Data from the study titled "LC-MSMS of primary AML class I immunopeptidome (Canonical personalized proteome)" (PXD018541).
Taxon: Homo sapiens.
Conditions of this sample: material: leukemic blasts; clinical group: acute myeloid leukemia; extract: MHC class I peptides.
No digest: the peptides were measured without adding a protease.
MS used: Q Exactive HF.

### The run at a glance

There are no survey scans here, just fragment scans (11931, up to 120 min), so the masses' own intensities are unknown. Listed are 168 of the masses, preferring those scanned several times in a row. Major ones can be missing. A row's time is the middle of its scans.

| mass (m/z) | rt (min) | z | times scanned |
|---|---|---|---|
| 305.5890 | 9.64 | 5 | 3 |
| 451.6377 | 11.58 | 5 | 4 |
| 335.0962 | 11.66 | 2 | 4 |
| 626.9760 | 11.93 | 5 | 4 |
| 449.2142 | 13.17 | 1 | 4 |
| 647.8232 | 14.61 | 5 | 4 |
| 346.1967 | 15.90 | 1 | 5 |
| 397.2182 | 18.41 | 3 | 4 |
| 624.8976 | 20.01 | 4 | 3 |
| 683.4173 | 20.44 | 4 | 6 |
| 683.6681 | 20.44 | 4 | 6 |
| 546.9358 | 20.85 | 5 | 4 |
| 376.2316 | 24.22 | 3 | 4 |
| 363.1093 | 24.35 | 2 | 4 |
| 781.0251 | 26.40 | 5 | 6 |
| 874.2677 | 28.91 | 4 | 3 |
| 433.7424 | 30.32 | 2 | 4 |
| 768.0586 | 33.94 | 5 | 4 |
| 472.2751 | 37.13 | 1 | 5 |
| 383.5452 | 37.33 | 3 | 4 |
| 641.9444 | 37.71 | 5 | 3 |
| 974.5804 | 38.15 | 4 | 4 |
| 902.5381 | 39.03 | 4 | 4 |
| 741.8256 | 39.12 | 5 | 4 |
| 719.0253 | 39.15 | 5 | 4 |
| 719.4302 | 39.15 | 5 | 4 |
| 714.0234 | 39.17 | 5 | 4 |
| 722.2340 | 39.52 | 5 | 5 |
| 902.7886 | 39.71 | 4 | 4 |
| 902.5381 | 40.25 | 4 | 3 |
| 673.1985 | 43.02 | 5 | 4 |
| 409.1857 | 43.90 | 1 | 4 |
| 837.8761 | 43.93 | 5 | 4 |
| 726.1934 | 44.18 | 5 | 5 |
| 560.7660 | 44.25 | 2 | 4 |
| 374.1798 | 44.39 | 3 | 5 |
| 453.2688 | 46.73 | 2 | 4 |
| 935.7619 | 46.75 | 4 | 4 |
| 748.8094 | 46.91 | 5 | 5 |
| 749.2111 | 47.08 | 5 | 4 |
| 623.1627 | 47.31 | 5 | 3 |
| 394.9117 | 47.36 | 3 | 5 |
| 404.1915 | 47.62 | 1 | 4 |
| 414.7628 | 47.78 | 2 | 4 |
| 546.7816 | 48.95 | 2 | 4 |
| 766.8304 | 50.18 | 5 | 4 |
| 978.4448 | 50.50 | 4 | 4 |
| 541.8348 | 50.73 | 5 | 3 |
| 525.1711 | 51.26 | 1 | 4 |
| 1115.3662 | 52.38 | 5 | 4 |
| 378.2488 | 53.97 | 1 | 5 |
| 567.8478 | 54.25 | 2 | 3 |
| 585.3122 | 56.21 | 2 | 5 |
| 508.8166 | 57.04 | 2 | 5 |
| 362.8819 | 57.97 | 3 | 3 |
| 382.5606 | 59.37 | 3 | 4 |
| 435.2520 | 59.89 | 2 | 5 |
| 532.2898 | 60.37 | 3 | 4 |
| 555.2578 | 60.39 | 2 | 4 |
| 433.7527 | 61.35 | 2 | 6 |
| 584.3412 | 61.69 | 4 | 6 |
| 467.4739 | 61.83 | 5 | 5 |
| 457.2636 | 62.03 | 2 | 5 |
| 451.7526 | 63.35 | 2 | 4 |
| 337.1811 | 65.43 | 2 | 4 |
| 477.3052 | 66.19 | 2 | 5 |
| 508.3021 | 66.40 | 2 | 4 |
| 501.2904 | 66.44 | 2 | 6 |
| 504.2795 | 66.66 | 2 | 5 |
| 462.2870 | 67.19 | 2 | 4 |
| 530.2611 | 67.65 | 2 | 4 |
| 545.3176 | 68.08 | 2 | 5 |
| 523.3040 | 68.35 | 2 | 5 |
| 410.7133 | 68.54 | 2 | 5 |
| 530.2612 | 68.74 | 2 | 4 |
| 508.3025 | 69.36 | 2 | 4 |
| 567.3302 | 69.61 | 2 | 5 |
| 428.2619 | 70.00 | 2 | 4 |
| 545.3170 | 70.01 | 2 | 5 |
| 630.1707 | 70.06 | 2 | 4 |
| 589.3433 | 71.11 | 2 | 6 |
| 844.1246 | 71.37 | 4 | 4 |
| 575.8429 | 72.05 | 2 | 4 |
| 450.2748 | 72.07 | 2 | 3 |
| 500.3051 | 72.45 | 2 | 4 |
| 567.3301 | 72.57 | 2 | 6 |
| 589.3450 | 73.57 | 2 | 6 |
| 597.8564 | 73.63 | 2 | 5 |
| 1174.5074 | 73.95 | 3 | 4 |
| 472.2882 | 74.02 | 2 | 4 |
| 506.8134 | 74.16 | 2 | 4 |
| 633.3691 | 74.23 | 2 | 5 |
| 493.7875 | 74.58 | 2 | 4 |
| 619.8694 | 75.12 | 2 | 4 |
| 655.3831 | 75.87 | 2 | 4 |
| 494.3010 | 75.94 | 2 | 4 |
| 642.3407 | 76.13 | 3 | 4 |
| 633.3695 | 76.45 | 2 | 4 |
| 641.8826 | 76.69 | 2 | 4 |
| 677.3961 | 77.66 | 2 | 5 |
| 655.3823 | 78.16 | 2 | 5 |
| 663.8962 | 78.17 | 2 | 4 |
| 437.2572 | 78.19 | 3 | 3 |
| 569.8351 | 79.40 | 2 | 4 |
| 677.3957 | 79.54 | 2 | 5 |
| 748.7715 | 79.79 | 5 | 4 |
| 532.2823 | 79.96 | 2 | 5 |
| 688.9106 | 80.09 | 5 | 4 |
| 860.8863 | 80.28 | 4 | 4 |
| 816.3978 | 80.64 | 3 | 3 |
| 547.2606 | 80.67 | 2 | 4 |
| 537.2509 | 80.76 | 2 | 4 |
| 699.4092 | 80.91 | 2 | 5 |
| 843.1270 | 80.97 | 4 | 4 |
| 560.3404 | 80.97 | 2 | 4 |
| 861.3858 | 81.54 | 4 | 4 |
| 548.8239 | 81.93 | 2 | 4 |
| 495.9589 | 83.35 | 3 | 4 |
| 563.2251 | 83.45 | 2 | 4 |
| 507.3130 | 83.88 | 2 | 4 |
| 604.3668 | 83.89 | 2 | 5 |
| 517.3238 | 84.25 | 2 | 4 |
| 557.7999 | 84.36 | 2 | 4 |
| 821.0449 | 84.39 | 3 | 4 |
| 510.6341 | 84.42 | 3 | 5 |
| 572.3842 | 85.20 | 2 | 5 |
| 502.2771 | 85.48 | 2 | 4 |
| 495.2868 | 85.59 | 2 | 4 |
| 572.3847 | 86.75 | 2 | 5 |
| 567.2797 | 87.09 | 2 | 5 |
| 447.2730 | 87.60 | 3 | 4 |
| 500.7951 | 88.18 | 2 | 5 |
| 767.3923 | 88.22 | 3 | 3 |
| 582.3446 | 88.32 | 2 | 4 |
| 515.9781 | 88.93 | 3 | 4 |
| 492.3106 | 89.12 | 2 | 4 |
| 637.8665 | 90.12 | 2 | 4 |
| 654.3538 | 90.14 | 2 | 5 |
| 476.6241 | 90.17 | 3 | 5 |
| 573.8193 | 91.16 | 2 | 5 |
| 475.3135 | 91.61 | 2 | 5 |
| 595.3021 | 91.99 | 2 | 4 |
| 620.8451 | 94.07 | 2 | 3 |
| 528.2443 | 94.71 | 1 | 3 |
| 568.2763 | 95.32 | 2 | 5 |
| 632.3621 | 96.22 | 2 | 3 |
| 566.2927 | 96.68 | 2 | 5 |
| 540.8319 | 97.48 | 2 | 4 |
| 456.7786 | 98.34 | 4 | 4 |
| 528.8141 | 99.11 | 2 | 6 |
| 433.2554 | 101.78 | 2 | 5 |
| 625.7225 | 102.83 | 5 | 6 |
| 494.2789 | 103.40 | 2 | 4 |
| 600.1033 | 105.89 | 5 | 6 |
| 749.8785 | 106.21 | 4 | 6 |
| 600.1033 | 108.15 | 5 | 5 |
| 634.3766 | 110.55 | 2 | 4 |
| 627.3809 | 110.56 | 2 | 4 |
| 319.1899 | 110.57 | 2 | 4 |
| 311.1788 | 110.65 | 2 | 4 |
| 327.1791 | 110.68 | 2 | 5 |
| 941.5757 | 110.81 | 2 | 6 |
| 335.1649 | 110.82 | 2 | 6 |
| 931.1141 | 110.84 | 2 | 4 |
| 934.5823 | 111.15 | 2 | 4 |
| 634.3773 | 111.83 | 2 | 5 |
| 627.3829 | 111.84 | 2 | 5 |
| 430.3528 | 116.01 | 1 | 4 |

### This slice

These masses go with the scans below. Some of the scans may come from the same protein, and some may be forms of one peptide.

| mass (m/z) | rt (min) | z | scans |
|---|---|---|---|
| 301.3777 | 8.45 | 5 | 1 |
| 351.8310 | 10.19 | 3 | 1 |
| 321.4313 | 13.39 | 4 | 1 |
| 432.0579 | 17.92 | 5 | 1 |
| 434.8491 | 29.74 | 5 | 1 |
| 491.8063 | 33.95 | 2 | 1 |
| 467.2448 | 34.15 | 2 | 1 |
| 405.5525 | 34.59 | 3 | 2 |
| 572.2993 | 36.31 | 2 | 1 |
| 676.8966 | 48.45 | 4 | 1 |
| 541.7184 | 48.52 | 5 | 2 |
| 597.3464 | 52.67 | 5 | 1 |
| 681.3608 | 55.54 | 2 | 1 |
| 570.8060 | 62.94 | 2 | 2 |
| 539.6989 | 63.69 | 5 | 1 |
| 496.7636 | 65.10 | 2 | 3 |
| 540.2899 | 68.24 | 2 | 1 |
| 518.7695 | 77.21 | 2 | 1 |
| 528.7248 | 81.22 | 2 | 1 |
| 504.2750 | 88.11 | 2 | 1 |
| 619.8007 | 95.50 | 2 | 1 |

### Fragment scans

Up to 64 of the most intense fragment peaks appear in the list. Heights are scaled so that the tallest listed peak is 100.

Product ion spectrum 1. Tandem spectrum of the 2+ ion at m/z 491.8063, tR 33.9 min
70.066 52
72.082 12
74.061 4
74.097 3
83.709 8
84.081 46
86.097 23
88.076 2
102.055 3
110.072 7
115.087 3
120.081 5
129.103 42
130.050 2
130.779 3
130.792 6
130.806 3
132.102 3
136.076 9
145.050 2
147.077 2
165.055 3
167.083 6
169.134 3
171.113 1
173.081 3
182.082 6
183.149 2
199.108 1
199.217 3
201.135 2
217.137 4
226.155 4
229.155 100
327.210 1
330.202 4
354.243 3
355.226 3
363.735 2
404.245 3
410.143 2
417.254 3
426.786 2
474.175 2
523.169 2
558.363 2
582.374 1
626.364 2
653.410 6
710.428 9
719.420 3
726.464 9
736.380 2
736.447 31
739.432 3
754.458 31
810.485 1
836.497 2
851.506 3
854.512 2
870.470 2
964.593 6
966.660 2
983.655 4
Putative peptide: KPRTVATPL - 99%
Peak annotations: y1 = 132.102, y2 = 229.155, y3 = 330.202, y8 = 854.512, b2 = 226.155, b5 = 582.374, b6 = 653.410, b6 2+ = 327.210, b7 = 754.458, b8 = 851.506, y8-H2O = 836.497, b7-H2O = 736.447, b8-H2O 2+ = 417.254, a7 = 726.464, internal-VA = 171.113, internal-TP = 199.108, internal-PRTVAT = 626.364, imm P = 70.066, imm V = 72.082, imm T = 74.061, imm K-NH3 = 84.081, imm L/I = 86.097

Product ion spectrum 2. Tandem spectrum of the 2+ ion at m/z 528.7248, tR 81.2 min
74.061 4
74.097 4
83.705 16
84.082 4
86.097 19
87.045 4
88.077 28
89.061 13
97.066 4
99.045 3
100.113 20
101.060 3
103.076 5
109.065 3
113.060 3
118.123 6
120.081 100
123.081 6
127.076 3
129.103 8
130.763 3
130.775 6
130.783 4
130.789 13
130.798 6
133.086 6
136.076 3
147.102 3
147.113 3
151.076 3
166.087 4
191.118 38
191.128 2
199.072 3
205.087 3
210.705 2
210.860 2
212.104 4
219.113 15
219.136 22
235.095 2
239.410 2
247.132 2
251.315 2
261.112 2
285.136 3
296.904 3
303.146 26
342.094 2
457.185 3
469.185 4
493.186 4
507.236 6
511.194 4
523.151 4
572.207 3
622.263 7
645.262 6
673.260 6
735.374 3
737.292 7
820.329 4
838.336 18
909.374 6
Putative peptide: FATDDGFHF - 99%
Peak annotations: y1 = 166.087, y2 = 303.146, y4 = 507.236, y5 = 622.263, y6 = 737.292, y7 = 838.336, y8 = 909.374, b2 = 219.113, y2-H2O = 285.136, y7-H2O = 820.329, a2 = 191.118, internal-DGFH = 457.185, imm T = 74.061, imm F = 120.081

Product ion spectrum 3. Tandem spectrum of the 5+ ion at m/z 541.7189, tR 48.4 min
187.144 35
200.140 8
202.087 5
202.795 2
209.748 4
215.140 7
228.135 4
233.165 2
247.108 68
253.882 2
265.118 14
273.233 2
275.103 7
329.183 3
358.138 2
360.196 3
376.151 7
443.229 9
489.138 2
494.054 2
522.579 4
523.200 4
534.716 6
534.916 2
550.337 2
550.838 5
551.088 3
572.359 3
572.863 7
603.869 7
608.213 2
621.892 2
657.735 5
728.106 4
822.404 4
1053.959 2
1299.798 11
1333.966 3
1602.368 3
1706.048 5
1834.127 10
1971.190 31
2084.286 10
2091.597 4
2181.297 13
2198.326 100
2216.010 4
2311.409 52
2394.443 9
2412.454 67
Putative peptide: EYTINIHKRIHGVGFKKRAPRAL - 90%
Peak annotations: y10 2+ = 572.359, y11 2+ = 621.892, y12 = 1299.798, y15 = 1706.048, y16 = 1834.127, y17 = 1971.190, y17 3+ = 657.735, y18 = 2084.286, y19 = 2198.326, y20 = 2311.409, y21 = 2412.454, y19-NH3 = 2181.297, y21-H2O = 2394.443, b2-H2O = 275.103, b3-H2O = 376.151, a2 = 265.118, internal-TI-CO = 187.144, internal-IN-CO = 200.140, internal-TI = 215.140, internal-IN = 228.135, internal-TIN = 329.183

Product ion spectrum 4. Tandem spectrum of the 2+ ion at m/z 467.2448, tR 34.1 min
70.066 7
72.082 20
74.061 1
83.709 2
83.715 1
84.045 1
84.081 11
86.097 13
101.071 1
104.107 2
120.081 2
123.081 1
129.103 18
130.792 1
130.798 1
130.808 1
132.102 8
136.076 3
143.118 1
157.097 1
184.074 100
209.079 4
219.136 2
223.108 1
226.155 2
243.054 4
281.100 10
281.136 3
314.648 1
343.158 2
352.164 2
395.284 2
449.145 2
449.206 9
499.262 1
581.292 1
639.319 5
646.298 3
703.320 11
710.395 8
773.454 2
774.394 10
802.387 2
Putative peptide: SPRASM(ox)GVL - 99%
Peak annotations: y1 = 132.102, b5 = 499.262, b6 = 646.298, b7 = 703.320, b7 2+ = 352.164, b8 = 802.387, b6-H2O 2+ = 314.648, b7-CH4SO = 639.319, b7-H2O 2+ = 343.158, a2 = 157.097, a8 = 774.394, imm P = 70.066, imm V = 72.082, imm L/I = 86.097

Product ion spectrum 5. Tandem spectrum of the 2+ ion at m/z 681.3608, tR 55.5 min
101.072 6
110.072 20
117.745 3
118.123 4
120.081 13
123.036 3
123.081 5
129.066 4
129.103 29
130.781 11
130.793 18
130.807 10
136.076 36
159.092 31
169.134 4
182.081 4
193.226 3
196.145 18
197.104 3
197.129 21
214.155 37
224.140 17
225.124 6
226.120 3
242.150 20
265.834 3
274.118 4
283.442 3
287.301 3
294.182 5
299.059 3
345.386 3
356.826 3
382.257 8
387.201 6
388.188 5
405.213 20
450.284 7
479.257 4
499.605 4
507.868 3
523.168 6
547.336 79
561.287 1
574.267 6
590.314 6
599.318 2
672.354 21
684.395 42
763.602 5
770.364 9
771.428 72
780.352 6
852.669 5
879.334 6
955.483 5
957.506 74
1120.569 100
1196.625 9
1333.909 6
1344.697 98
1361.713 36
Putative peptide: QLYWSHPRKF - 99%
Peak annotations: y2 = 294.182, y3 = 450.284, y4 = 547.336, y5 = 684.395, y6 = 771.428, y7 = 957.506, y7 2+ = 479.257, y8 = 1120.569, b2 = 242.150, b3 = 405.213, b9 = 1196.625, b2-H2O = 224.140, b2-NH3 = 225.124, b3-H2O = 387.201, b3-NH3 = 388.188, b4-NH3 = 574.267, a1 = 101.072, a2 = 214.155, p-H2O 2+ = 672.354, p = 1361.713, internal-WS = 274.118, internal-PRK = 382.257, imm H = 110.072, imm F = 120.081, imm Y = 136.076, imm W = 159.092

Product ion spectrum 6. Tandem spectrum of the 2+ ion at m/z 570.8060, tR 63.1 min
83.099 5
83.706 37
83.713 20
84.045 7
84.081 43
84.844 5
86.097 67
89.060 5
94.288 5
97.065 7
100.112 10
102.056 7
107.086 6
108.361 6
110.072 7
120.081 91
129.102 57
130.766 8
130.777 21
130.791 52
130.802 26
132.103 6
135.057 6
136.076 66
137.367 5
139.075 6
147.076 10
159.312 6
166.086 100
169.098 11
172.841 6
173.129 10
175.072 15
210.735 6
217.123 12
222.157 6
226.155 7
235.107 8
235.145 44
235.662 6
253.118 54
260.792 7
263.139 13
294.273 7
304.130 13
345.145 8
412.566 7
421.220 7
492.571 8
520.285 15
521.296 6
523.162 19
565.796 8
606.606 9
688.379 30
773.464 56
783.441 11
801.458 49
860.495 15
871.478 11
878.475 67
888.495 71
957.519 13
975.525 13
Putative peptide: VYTRPAISSF - 99%
Peak annotations: y1 = 166.086, y2 = 253.118, y8 = 878.475, b2 = 263.139, b4 = 520.285, b6 = 688.379, b7 = 801.458, b8 = 888.495, b9 = 975.525, y2-H2O = 235.107, b7-H2O = 783.441, b8-NH3 = 871.478, b9-H2O = 957.519, a2 = 235.145, a7 = 773.464, a8 = 860.495, internal-SS-CO = 147.076, internal-PA = 169.098, internal-SS = 175.072, internal-YTR = 421.220, imm L/I = 86.097, imm F = 120.081, imm Y = 136.076

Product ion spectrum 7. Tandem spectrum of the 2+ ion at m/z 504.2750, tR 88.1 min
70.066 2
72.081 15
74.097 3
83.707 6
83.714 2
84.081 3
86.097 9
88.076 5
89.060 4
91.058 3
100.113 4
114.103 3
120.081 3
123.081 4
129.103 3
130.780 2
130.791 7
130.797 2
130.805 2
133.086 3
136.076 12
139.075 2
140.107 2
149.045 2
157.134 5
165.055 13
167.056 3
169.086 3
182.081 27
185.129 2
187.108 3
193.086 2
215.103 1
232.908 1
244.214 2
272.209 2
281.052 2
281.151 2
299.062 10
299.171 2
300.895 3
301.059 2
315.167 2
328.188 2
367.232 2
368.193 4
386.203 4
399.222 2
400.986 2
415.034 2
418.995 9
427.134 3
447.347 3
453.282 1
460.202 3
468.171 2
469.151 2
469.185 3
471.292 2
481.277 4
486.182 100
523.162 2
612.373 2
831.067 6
Putative peptide: ALNSIIDVY - 99%
Peak annotations: y1 = 182.081, y2 = 281.151, b2 = 185.129, b3 = 299.171, b4 = 386.203, b6 = 612.373, b4-H2O = 368.193, b5-H2O = 481.277, a2 = 157.134, internal-LNS = 315.167, internal-IDV = 328.188, imm V = 72.081, imm L/I = 86.097, imm Y = 136.076

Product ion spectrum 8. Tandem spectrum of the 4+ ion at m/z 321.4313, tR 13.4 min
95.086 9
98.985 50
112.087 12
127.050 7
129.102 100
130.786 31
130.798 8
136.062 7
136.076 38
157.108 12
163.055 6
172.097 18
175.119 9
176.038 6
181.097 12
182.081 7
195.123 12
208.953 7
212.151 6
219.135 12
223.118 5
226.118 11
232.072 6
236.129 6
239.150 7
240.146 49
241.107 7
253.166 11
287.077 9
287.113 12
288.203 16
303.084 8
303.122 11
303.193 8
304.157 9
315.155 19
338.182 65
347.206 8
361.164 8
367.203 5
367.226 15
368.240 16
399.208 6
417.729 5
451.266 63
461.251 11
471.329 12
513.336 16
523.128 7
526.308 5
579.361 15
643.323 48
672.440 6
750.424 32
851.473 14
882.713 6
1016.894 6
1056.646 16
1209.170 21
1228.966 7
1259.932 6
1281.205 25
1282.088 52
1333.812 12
Putative peptide: RM(ox)KTGNKIRY - 99%
Peak annotations: y1 = 182.081, y2 = 338.182, y3 = 451.266, y4 = 579.361, y5 2+ = 347.206, y6 = 750.424, y7 = 851.473, y6-NH3 2+ = 367.203, y7-NH3 2+ = 417.729, b2-CH4SO = 240.146, b3-CH4SO = 368.240, b5-CH4SO = 526.308, imm R-NH3 = 112.087, imm Y = 136.076

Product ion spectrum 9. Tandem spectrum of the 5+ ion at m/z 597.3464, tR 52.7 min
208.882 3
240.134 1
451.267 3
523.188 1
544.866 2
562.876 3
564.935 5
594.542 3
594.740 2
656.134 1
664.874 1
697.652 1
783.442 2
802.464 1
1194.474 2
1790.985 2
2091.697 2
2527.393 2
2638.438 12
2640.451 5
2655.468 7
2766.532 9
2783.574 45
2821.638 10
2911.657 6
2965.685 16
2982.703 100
Putative peptide: AKKQKQNRPIPQWIRMKTGNKIRY - 90%
Peak annotations: y3 = 451.267, y12 2+ = 783.442, y14 = 1790.985, y20 = 2527.393, y21 = 2655.468, y22 = 2783.574, y23 = 2911.657, b13 2+ = 802.464, y21-NH3 = 2638.438, y22-NH3 = 2766.532, p = 2982.703

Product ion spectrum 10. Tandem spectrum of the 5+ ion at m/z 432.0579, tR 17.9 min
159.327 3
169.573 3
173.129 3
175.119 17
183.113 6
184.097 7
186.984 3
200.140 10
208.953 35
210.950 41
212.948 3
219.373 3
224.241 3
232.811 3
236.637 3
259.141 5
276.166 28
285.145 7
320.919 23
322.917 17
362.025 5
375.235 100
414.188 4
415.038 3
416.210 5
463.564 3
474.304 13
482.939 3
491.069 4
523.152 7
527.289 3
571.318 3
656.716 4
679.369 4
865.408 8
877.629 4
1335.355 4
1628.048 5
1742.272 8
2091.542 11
Putative peptide: AKKGGEKKKGRSAINEVVTR - 90%
Peak annotations: y1 = 175.119, y2 = 276.166, y3 = 375.235, y4 = 474.304, b2 = 200.140, b6 = 571.318, y2-NH3 = 259.141, b2-NH3 = 183.113

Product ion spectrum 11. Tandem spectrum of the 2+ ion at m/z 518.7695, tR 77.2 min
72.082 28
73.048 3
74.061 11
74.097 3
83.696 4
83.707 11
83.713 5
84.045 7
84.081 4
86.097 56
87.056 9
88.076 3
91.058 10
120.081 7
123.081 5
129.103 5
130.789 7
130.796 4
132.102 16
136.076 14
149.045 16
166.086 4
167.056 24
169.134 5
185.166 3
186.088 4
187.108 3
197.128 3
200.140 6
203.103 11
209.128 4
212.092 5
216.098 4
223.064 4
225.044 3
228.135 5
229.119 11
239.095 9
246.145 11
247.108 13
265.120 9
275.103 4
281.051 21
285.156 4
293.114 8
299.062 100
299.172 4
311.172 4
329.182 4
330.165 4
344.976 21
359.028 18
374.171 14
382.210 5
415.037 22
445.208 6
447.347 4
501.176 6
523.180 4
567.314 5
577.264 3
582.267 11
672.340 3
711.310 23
Putative peptide: EYVANLTNL - 99%
Peak annotations: y1 = 132.102, y2 = 246.145, b2 = 293.114, b5 = 577.264, y2-H2O = 228.135, y2-NH3 = 229.119, y3-H2O = 329.182, y3-NH3 = 330.165, b2-H2O = 275.103, b3-H2O = 374.171, b4-H2O = 445.208, b6-H2O = 672.340, a2 = 265.120, internal-VAN = 285.156, internal-ANL = 299.172, imm V = 72.082, imm T = 74.061, imm E-H2O = 84.045, imm L/I = 86.097, imm N = 87.056, imm Y = 136.076

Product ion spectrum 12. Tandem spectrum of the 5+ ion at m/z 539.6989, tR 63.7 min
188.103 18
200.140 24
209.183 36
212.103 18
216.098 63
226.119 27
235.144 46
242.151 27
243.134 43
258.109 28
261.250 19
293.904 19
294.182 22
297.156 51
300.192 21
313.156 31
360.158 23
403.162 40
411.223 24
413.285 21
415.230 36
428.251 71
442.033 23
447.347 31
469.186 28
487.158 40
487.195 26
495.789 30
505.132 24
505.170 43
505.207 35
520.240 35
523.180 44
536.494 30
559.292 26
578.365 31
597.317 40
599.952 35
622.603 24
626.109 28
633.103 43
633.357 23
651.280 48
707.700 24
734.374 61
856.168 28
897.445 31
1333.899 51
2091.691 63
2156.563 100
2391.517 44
Putative peptide: TNKAVKGKYKFLQKYYHRGAFF - 90%
Peak annotations: y2 = 313.156, y5 = 597.317, y6 = 734.374, y7 = 897.445, b2 = 216.098, b4 = 415.230, b9 2+ = 495.789, a2 = 188.103

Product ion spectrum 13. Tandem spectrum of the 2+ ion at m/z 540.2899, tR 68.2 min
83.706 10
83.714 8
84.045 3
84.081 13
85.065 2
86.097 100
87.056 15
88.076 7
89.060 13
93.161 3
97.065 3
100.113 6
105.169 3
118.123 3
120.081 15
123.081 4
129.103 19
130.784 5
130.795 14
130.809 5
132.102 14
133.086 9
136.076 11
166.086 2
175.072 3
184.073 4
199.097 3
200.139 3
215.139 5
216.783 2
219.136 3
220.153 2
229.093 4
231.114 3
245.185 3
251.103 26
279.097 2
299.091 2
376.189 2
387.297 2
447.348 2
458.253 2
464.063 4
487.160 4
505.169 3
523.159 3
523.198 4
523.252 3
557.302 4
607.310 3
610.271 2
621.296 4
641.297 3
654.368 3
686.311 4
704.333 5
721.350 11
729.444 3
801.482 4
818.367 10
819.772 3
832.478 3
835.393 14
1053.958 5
Putative peptide: DYKTVNNLL - 99%
Peak annotations: y1 = 132.102, y2 = 245.185, y7 = 801.482, b2 = 279.097, b5 = 607.310, b6 = 721.350, b7 = 835.393, b7-NH3 = 818.367, a2 = 251.103, internal-NN = 229.093, imm K-NH3 = 84.081, imm L/I = 86.097, imm N = 87.056, imm Y = 136.076

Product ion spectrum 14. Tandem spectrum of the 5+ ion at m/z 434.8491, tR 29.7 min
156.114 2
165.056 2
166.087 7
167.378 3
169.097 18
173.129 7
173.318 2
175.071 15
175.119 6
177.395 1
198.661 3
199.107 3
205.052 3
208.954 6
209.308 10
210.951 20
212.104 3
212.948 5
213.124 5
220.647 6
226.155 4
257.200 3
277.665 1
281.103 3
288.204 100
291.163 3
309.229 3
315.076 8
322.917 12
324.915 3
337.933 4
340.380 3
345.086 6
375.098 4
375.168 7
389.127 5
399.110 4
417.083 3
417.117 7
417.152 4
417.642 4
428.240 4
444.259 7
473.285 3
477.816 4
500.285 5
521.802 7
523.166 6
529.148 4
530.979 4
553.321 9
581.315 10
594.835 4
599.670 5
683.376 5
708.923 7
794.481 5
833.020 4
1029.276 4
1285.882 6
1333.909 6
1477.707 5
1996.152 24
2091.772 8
Putative peptide: SSIRHMIRKNKYRPDLR - 90%
Peak annotations: y1 = 175.119, y2 = 288.204, y4 = 500.285, y15 = 1996.152, b2 = 175.071, b4 = 444.259, b5 = 581.315, b5 2+ = 291.163, a5 = 553.321

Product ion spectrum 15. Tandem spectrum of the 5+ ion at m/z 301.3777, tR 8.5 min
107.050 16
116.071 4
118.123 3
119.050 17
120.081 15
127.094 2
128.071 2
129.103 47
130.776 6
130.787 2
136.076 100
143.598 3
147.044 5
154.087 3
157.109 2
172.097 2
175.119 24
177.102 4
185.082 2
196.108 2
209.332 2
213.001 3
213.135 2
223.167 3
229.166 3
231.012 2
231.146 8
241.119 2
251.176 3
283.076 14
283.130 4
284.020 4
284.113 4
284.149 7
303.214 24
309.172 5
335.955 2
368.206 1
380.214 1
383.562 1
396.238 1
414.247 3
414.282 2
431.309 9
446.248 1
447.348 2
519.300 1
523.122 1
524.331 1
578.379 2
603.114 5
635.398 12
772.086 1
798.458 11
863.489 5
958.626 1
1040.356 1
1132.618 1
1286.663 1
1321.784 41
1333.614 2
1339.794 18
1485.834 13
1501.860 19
Putative peptide: YERKKYGFKKR - 99%
Peak annotations: y1 = 175.119, y2 = 303.214, y3 = 431.309, y4 = 578.379, y5 = 635.398, y6 = 798.458, y10 = 1339.794, b7 3+ = 309.172, y1-H2O = 157.109, y2-NH3 2+ = 143.598, y3-NH3 = 414.282, y10-H2O = 1321.784, internal-ERK-H2O = 396.238, internal-ERK = 414.247, imm F = 120.081, imm Y = 136.076

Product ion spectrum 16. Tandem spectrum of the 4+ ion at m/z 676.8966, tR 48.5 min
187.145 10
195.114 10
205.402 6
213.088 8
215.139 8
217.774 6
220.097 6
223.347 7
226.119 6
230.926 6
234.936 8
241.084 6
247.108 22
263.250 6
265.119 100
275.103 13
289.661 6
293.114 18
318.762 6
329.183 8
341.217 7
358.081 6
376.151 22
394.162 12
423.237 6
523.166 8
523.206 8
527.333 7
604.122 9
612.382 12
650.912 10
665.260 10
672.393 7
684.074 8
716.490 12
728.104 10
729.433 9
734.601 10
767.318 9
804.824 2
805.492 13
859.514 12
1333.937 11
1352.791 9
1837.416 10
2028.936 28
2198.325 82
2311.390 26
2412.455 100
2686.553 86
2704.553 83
The same neutral mass as scan 3, at another charge and at about the same time. Shared peaks include that scan's y19, y20 and y21.
Putative peptide: EYTINIHKRIHGVGFKKRAPRAL - 60%
Peak annotations: y5 = 527.333, y19 = 2198.325, y20 = 2311.390, y21 = 2412.455, y21 3+ = 804.824, b2 = 293.114, b3 = 394.162, b2-H2O = 275.103, b3-H2O = 376.151, a2 = 265.119, p-H2O 4+ = 672.393, p 2+ = 1352.791, p = 2704.553, internal-TI-CO = 187.145, internal-TI = 215.139, internal-TIN = 329.183, internal-INI = 341.217

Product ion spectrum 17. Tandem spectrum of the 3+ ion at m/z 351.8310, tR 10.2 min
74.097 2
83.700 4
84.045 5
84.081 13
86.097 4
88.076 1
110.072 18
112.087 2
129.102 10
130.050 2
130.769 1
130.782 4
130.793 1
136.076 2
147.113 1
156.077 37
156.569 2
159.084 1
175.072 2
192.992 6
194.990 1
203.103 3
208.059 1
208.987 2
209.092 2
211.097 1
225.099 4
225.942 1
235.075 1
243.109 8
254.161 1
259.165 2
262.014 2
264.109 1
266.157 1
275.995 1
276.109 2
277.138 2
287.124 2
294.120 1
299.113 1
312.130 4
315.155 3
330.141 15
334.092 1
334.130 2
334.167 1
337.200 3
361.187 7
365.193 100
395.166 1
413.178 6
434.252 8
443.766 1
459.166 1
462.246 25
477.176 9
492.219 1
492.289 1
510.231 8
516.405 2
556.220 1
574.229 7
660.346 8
Putative peptide: EPRPPM(ox)SSH - 99%
Peak annotations: y1 = 156.077, y2 = 243.109, y3 = 330.141, y4 = 477.176, y5 = 574.229, y2-H2O = 225.099, y3-H2O = 312.130, y3-H2O 2+ = 156.569, y4-CH4SO = 413.178, y4-H2O = 459.166, y5-CH4SO = 510.231, y5-H2O = 556.220, b2-H2O = 209.092, b3-H2O = 365.193, b4-H2O = 462.246, b6-CH4SO = 660.346, internal-SS = 175.072, internal-M(ox)S = 235.075, internal-PR = 254.161, imm E-H2O = 84.045, imm H = 110.072, imm R-NH3 = 112.087

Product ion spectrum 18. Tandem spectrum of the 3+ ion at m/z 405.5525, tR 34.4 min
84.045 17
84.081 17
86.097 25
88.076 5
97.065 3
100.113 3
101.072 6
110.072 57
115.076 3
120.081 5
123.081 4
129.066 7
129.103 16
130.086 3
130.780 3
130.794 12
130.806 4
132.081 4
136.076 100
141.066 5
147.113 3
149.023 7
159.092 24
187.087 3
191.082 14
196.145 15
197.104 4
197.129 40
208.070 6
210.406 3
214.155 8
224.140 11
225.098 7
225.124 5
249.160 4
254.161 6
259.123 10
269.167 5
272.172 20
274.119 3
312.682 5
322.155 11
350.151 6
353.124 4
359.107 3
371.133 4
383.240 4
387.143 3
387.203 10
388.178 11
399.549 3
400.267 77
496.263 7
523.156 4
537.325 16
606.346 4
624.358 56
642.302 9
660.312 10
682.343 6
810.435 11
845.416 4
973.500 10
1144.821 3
Relative to scan 5, this peptide measures about 147.07 Da lighter. Shifted by that mass: scan 5's y2 to 147.113 (y1 here), y4 to 400.267 (y3 here), y5 to 537.325 (y4 here), y6 to 624.358 (y5 here), y7 to 810.435 (y6 here).
Putative peptide: QLYWSHPRK - 99%
Peak annotations: y1 = 147.113, y3 = 400.267, y4 = 537.325, y4 2+ = 269.167, y5 = 624.358, y5 2+ = 312.682, y6 = 810.435, y7 = 973.500, y1-H2O = 129.103, y1-NH3 = 130.086, y3-NH3 = 383.240, y5-H2O = 606.346, b2-H2O = 224.140, b2-NH3 = 225.124, b3-H2O = 387.203, b5-H2O = 660.312, a1 = 101.072, a2 = 214.155, p-H2O 3+ = 399.549, internal-SH-CO = 197.104, internal-SH = 225.098, internal-PR = 254.161, internal-WS = 274.119, internal-YW-CO = 322.155, internal-YW = 350.151, imm Q-NH3 = 84.045, imm K-NH3 = 84.081, imm L/I = 86.097, imm H = 110.072, imm Y = 136.076, imm W = 159.092

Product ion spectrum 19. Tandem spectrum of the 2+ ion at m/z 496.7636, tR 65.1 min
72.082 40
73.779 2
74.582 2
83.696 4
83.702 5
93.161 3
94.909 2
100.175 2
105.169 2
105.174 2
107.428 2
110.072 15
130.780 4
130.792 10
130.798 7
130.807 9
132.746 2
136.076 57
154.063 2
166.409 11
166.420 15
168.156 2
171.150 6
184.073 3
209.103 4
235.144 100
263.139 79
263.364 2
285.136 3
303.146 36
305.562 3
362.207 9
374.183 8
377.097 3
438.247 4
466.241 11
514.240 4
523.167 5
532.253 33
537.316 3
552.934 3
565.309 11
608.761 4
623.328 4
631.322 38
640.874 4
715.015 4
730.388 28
Putative peptide: VYVVGTAHF - 99%
Peak annotations: y2 = 303.146, y3 = 374.183, y5 = 532.253, y6 = 631.322, y7 = 730.388, b2 = 263.139, b3 = 362.207, y2-H2O = 285.136, y5-H2O = 514.240, a2 = 235.144, internal-AH = 209.103, imm V = 72.082, imm H = 110.072, imm Y = 136.076

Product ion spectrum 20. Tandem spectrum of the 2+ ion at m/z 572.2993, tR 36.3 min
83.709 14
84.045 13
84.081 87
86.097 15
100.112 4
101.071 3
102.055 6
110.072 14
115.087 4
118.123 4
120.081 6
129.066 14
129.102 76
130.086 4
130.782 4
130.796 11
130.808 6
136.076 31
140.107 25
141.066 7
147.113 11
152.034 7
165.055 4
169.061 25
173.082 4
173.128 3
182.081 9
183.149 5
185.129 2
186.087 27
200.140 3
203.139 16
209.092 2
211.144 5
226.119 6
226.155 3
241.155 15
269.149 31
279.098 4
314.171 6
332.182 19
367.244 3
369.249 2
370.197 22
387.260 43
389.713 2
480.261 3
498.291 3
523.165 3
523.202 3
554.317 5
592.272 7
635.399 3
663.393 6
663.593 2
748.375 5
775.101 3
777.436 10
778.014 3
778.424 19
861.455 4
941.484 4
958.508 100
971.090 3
Putative peptide: GQPLRPQANY - 99%
Peak annotations: y1 = 182.081, y5 = 592.272, y6 = 748.375, y7 = 861.455, y8 = 958.508, b2 = 186.087, b7 = 777.436, y2-NH3 = 279.098, y8-NH3 = 941.484, b2-NH3 = 169.061, internal-PLR = 367.244, internal-PLRPQA = 663.393, imm Q-NH3 = 84.045, imm L/I = 86.097, imm Q = 101.071, imm Y = 136.076

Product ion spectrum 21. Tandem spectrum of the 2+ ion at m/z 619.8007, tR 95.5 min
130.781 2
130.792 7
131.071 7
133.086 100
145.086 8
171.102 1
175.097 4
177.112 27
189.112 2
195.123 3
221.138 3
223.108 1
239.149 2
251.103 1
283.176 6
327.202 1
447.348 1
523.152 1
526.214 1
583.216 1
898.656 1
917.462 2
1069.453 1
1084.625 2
Putative peptide: SYAPPSEDLFL - 60%
Peak annotations: y8 = 917.462, b2 = 251.103, a2 = 223.108

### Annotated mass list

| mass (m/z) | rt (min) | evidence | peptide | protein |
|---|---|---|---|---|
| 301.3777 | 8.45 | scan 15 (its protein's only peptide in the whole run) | YERKKYGFKKR | PHF5A (rests on one peptide) |
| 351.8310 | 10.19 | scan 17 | EPRPPM(ox)SSH | CEBPA |
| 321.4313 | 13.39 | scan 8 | RM(ox)KTGNKIRY | RPL39 (or a close relative) |
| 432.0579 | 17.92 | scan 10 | AKKGGEKKKGRSAINEVVTR | RPL31 |
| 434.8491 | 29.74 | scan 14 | SSIRHMIRKNKYRPDLR | RPL28 |
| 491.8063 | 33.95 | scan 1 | KPRTVATPL | EIF4H |
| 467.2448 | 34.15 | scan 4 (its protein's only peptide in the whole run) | SPRASM(ox)GVL | TP53BP1 (rests on one peptide) |
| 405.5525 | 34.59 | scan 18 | QLYWSHPRK | RPS29 |
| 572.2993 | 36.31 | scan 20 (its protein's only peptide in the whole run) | GQPLRPQANY | ERBIN (rests on one peptide) |
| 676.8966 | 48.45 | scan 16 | EYTINIHKRIHGVGFKKRAPRAL (uncertain) | RPL31, if the peptide is right |
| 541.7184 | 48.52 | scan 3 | EYTINIHKRIHGVGFKKRAPRAL | RPL31 |
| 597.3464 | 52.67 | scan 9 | AKKQKQNRPIPQWIRMKTGNKIRY | RPL39 (or a close relative) |
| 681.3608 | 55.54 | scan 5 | QLYWSHPRKF | RPS29 |
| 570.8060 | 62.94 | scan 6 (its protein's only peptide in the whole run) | VYTRPAISSF | NUP153 (rests on one peptide) |
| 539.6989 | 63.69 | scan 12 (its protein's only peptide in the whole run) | TNKAVKGKYKFLQKYYHRGAFF | MFAP1 (rests on one peptide) |
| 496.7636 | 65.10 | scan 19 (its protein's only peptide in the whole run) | VYVVGTAHF | TRABD (rests on one peptide) |
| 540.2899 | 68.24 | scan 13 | DYKTVNNLL | USP48 |
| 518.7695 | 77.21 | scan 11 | EYVANLTNL | SMARCA2 |
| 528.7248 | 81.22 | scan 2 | FATDDGFHF | ITGB2 |
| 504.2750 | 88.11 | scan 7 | ALNSIIDVY | S100A8 |
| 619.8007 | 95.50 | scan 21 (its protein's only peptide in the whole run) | SYAPPSEDLFL (uncertain) | SGK3, if the peptide is right (rests on one peptide) |

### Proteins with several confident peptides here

- Scans 3 and 10: 2 peptides of Large ribosomal subunit protein eL31 (RPL31, P62899). These scans cover residues 4-46 of its 125 residues. Scan 16 may belong here too.
- Scans 5 and 18: 2 peptides of Small ribosomal subunit protein uS14 (RPS29, P62273). These scans cover residues 5-14 of its 56 residues.
- Scans 8 and 9: 2 peptides of Large ribosomal subunit protein eL39 (RPL39, P62891). These scans cover residues 14-37 of its 51 residues. Each could also come from a close relative.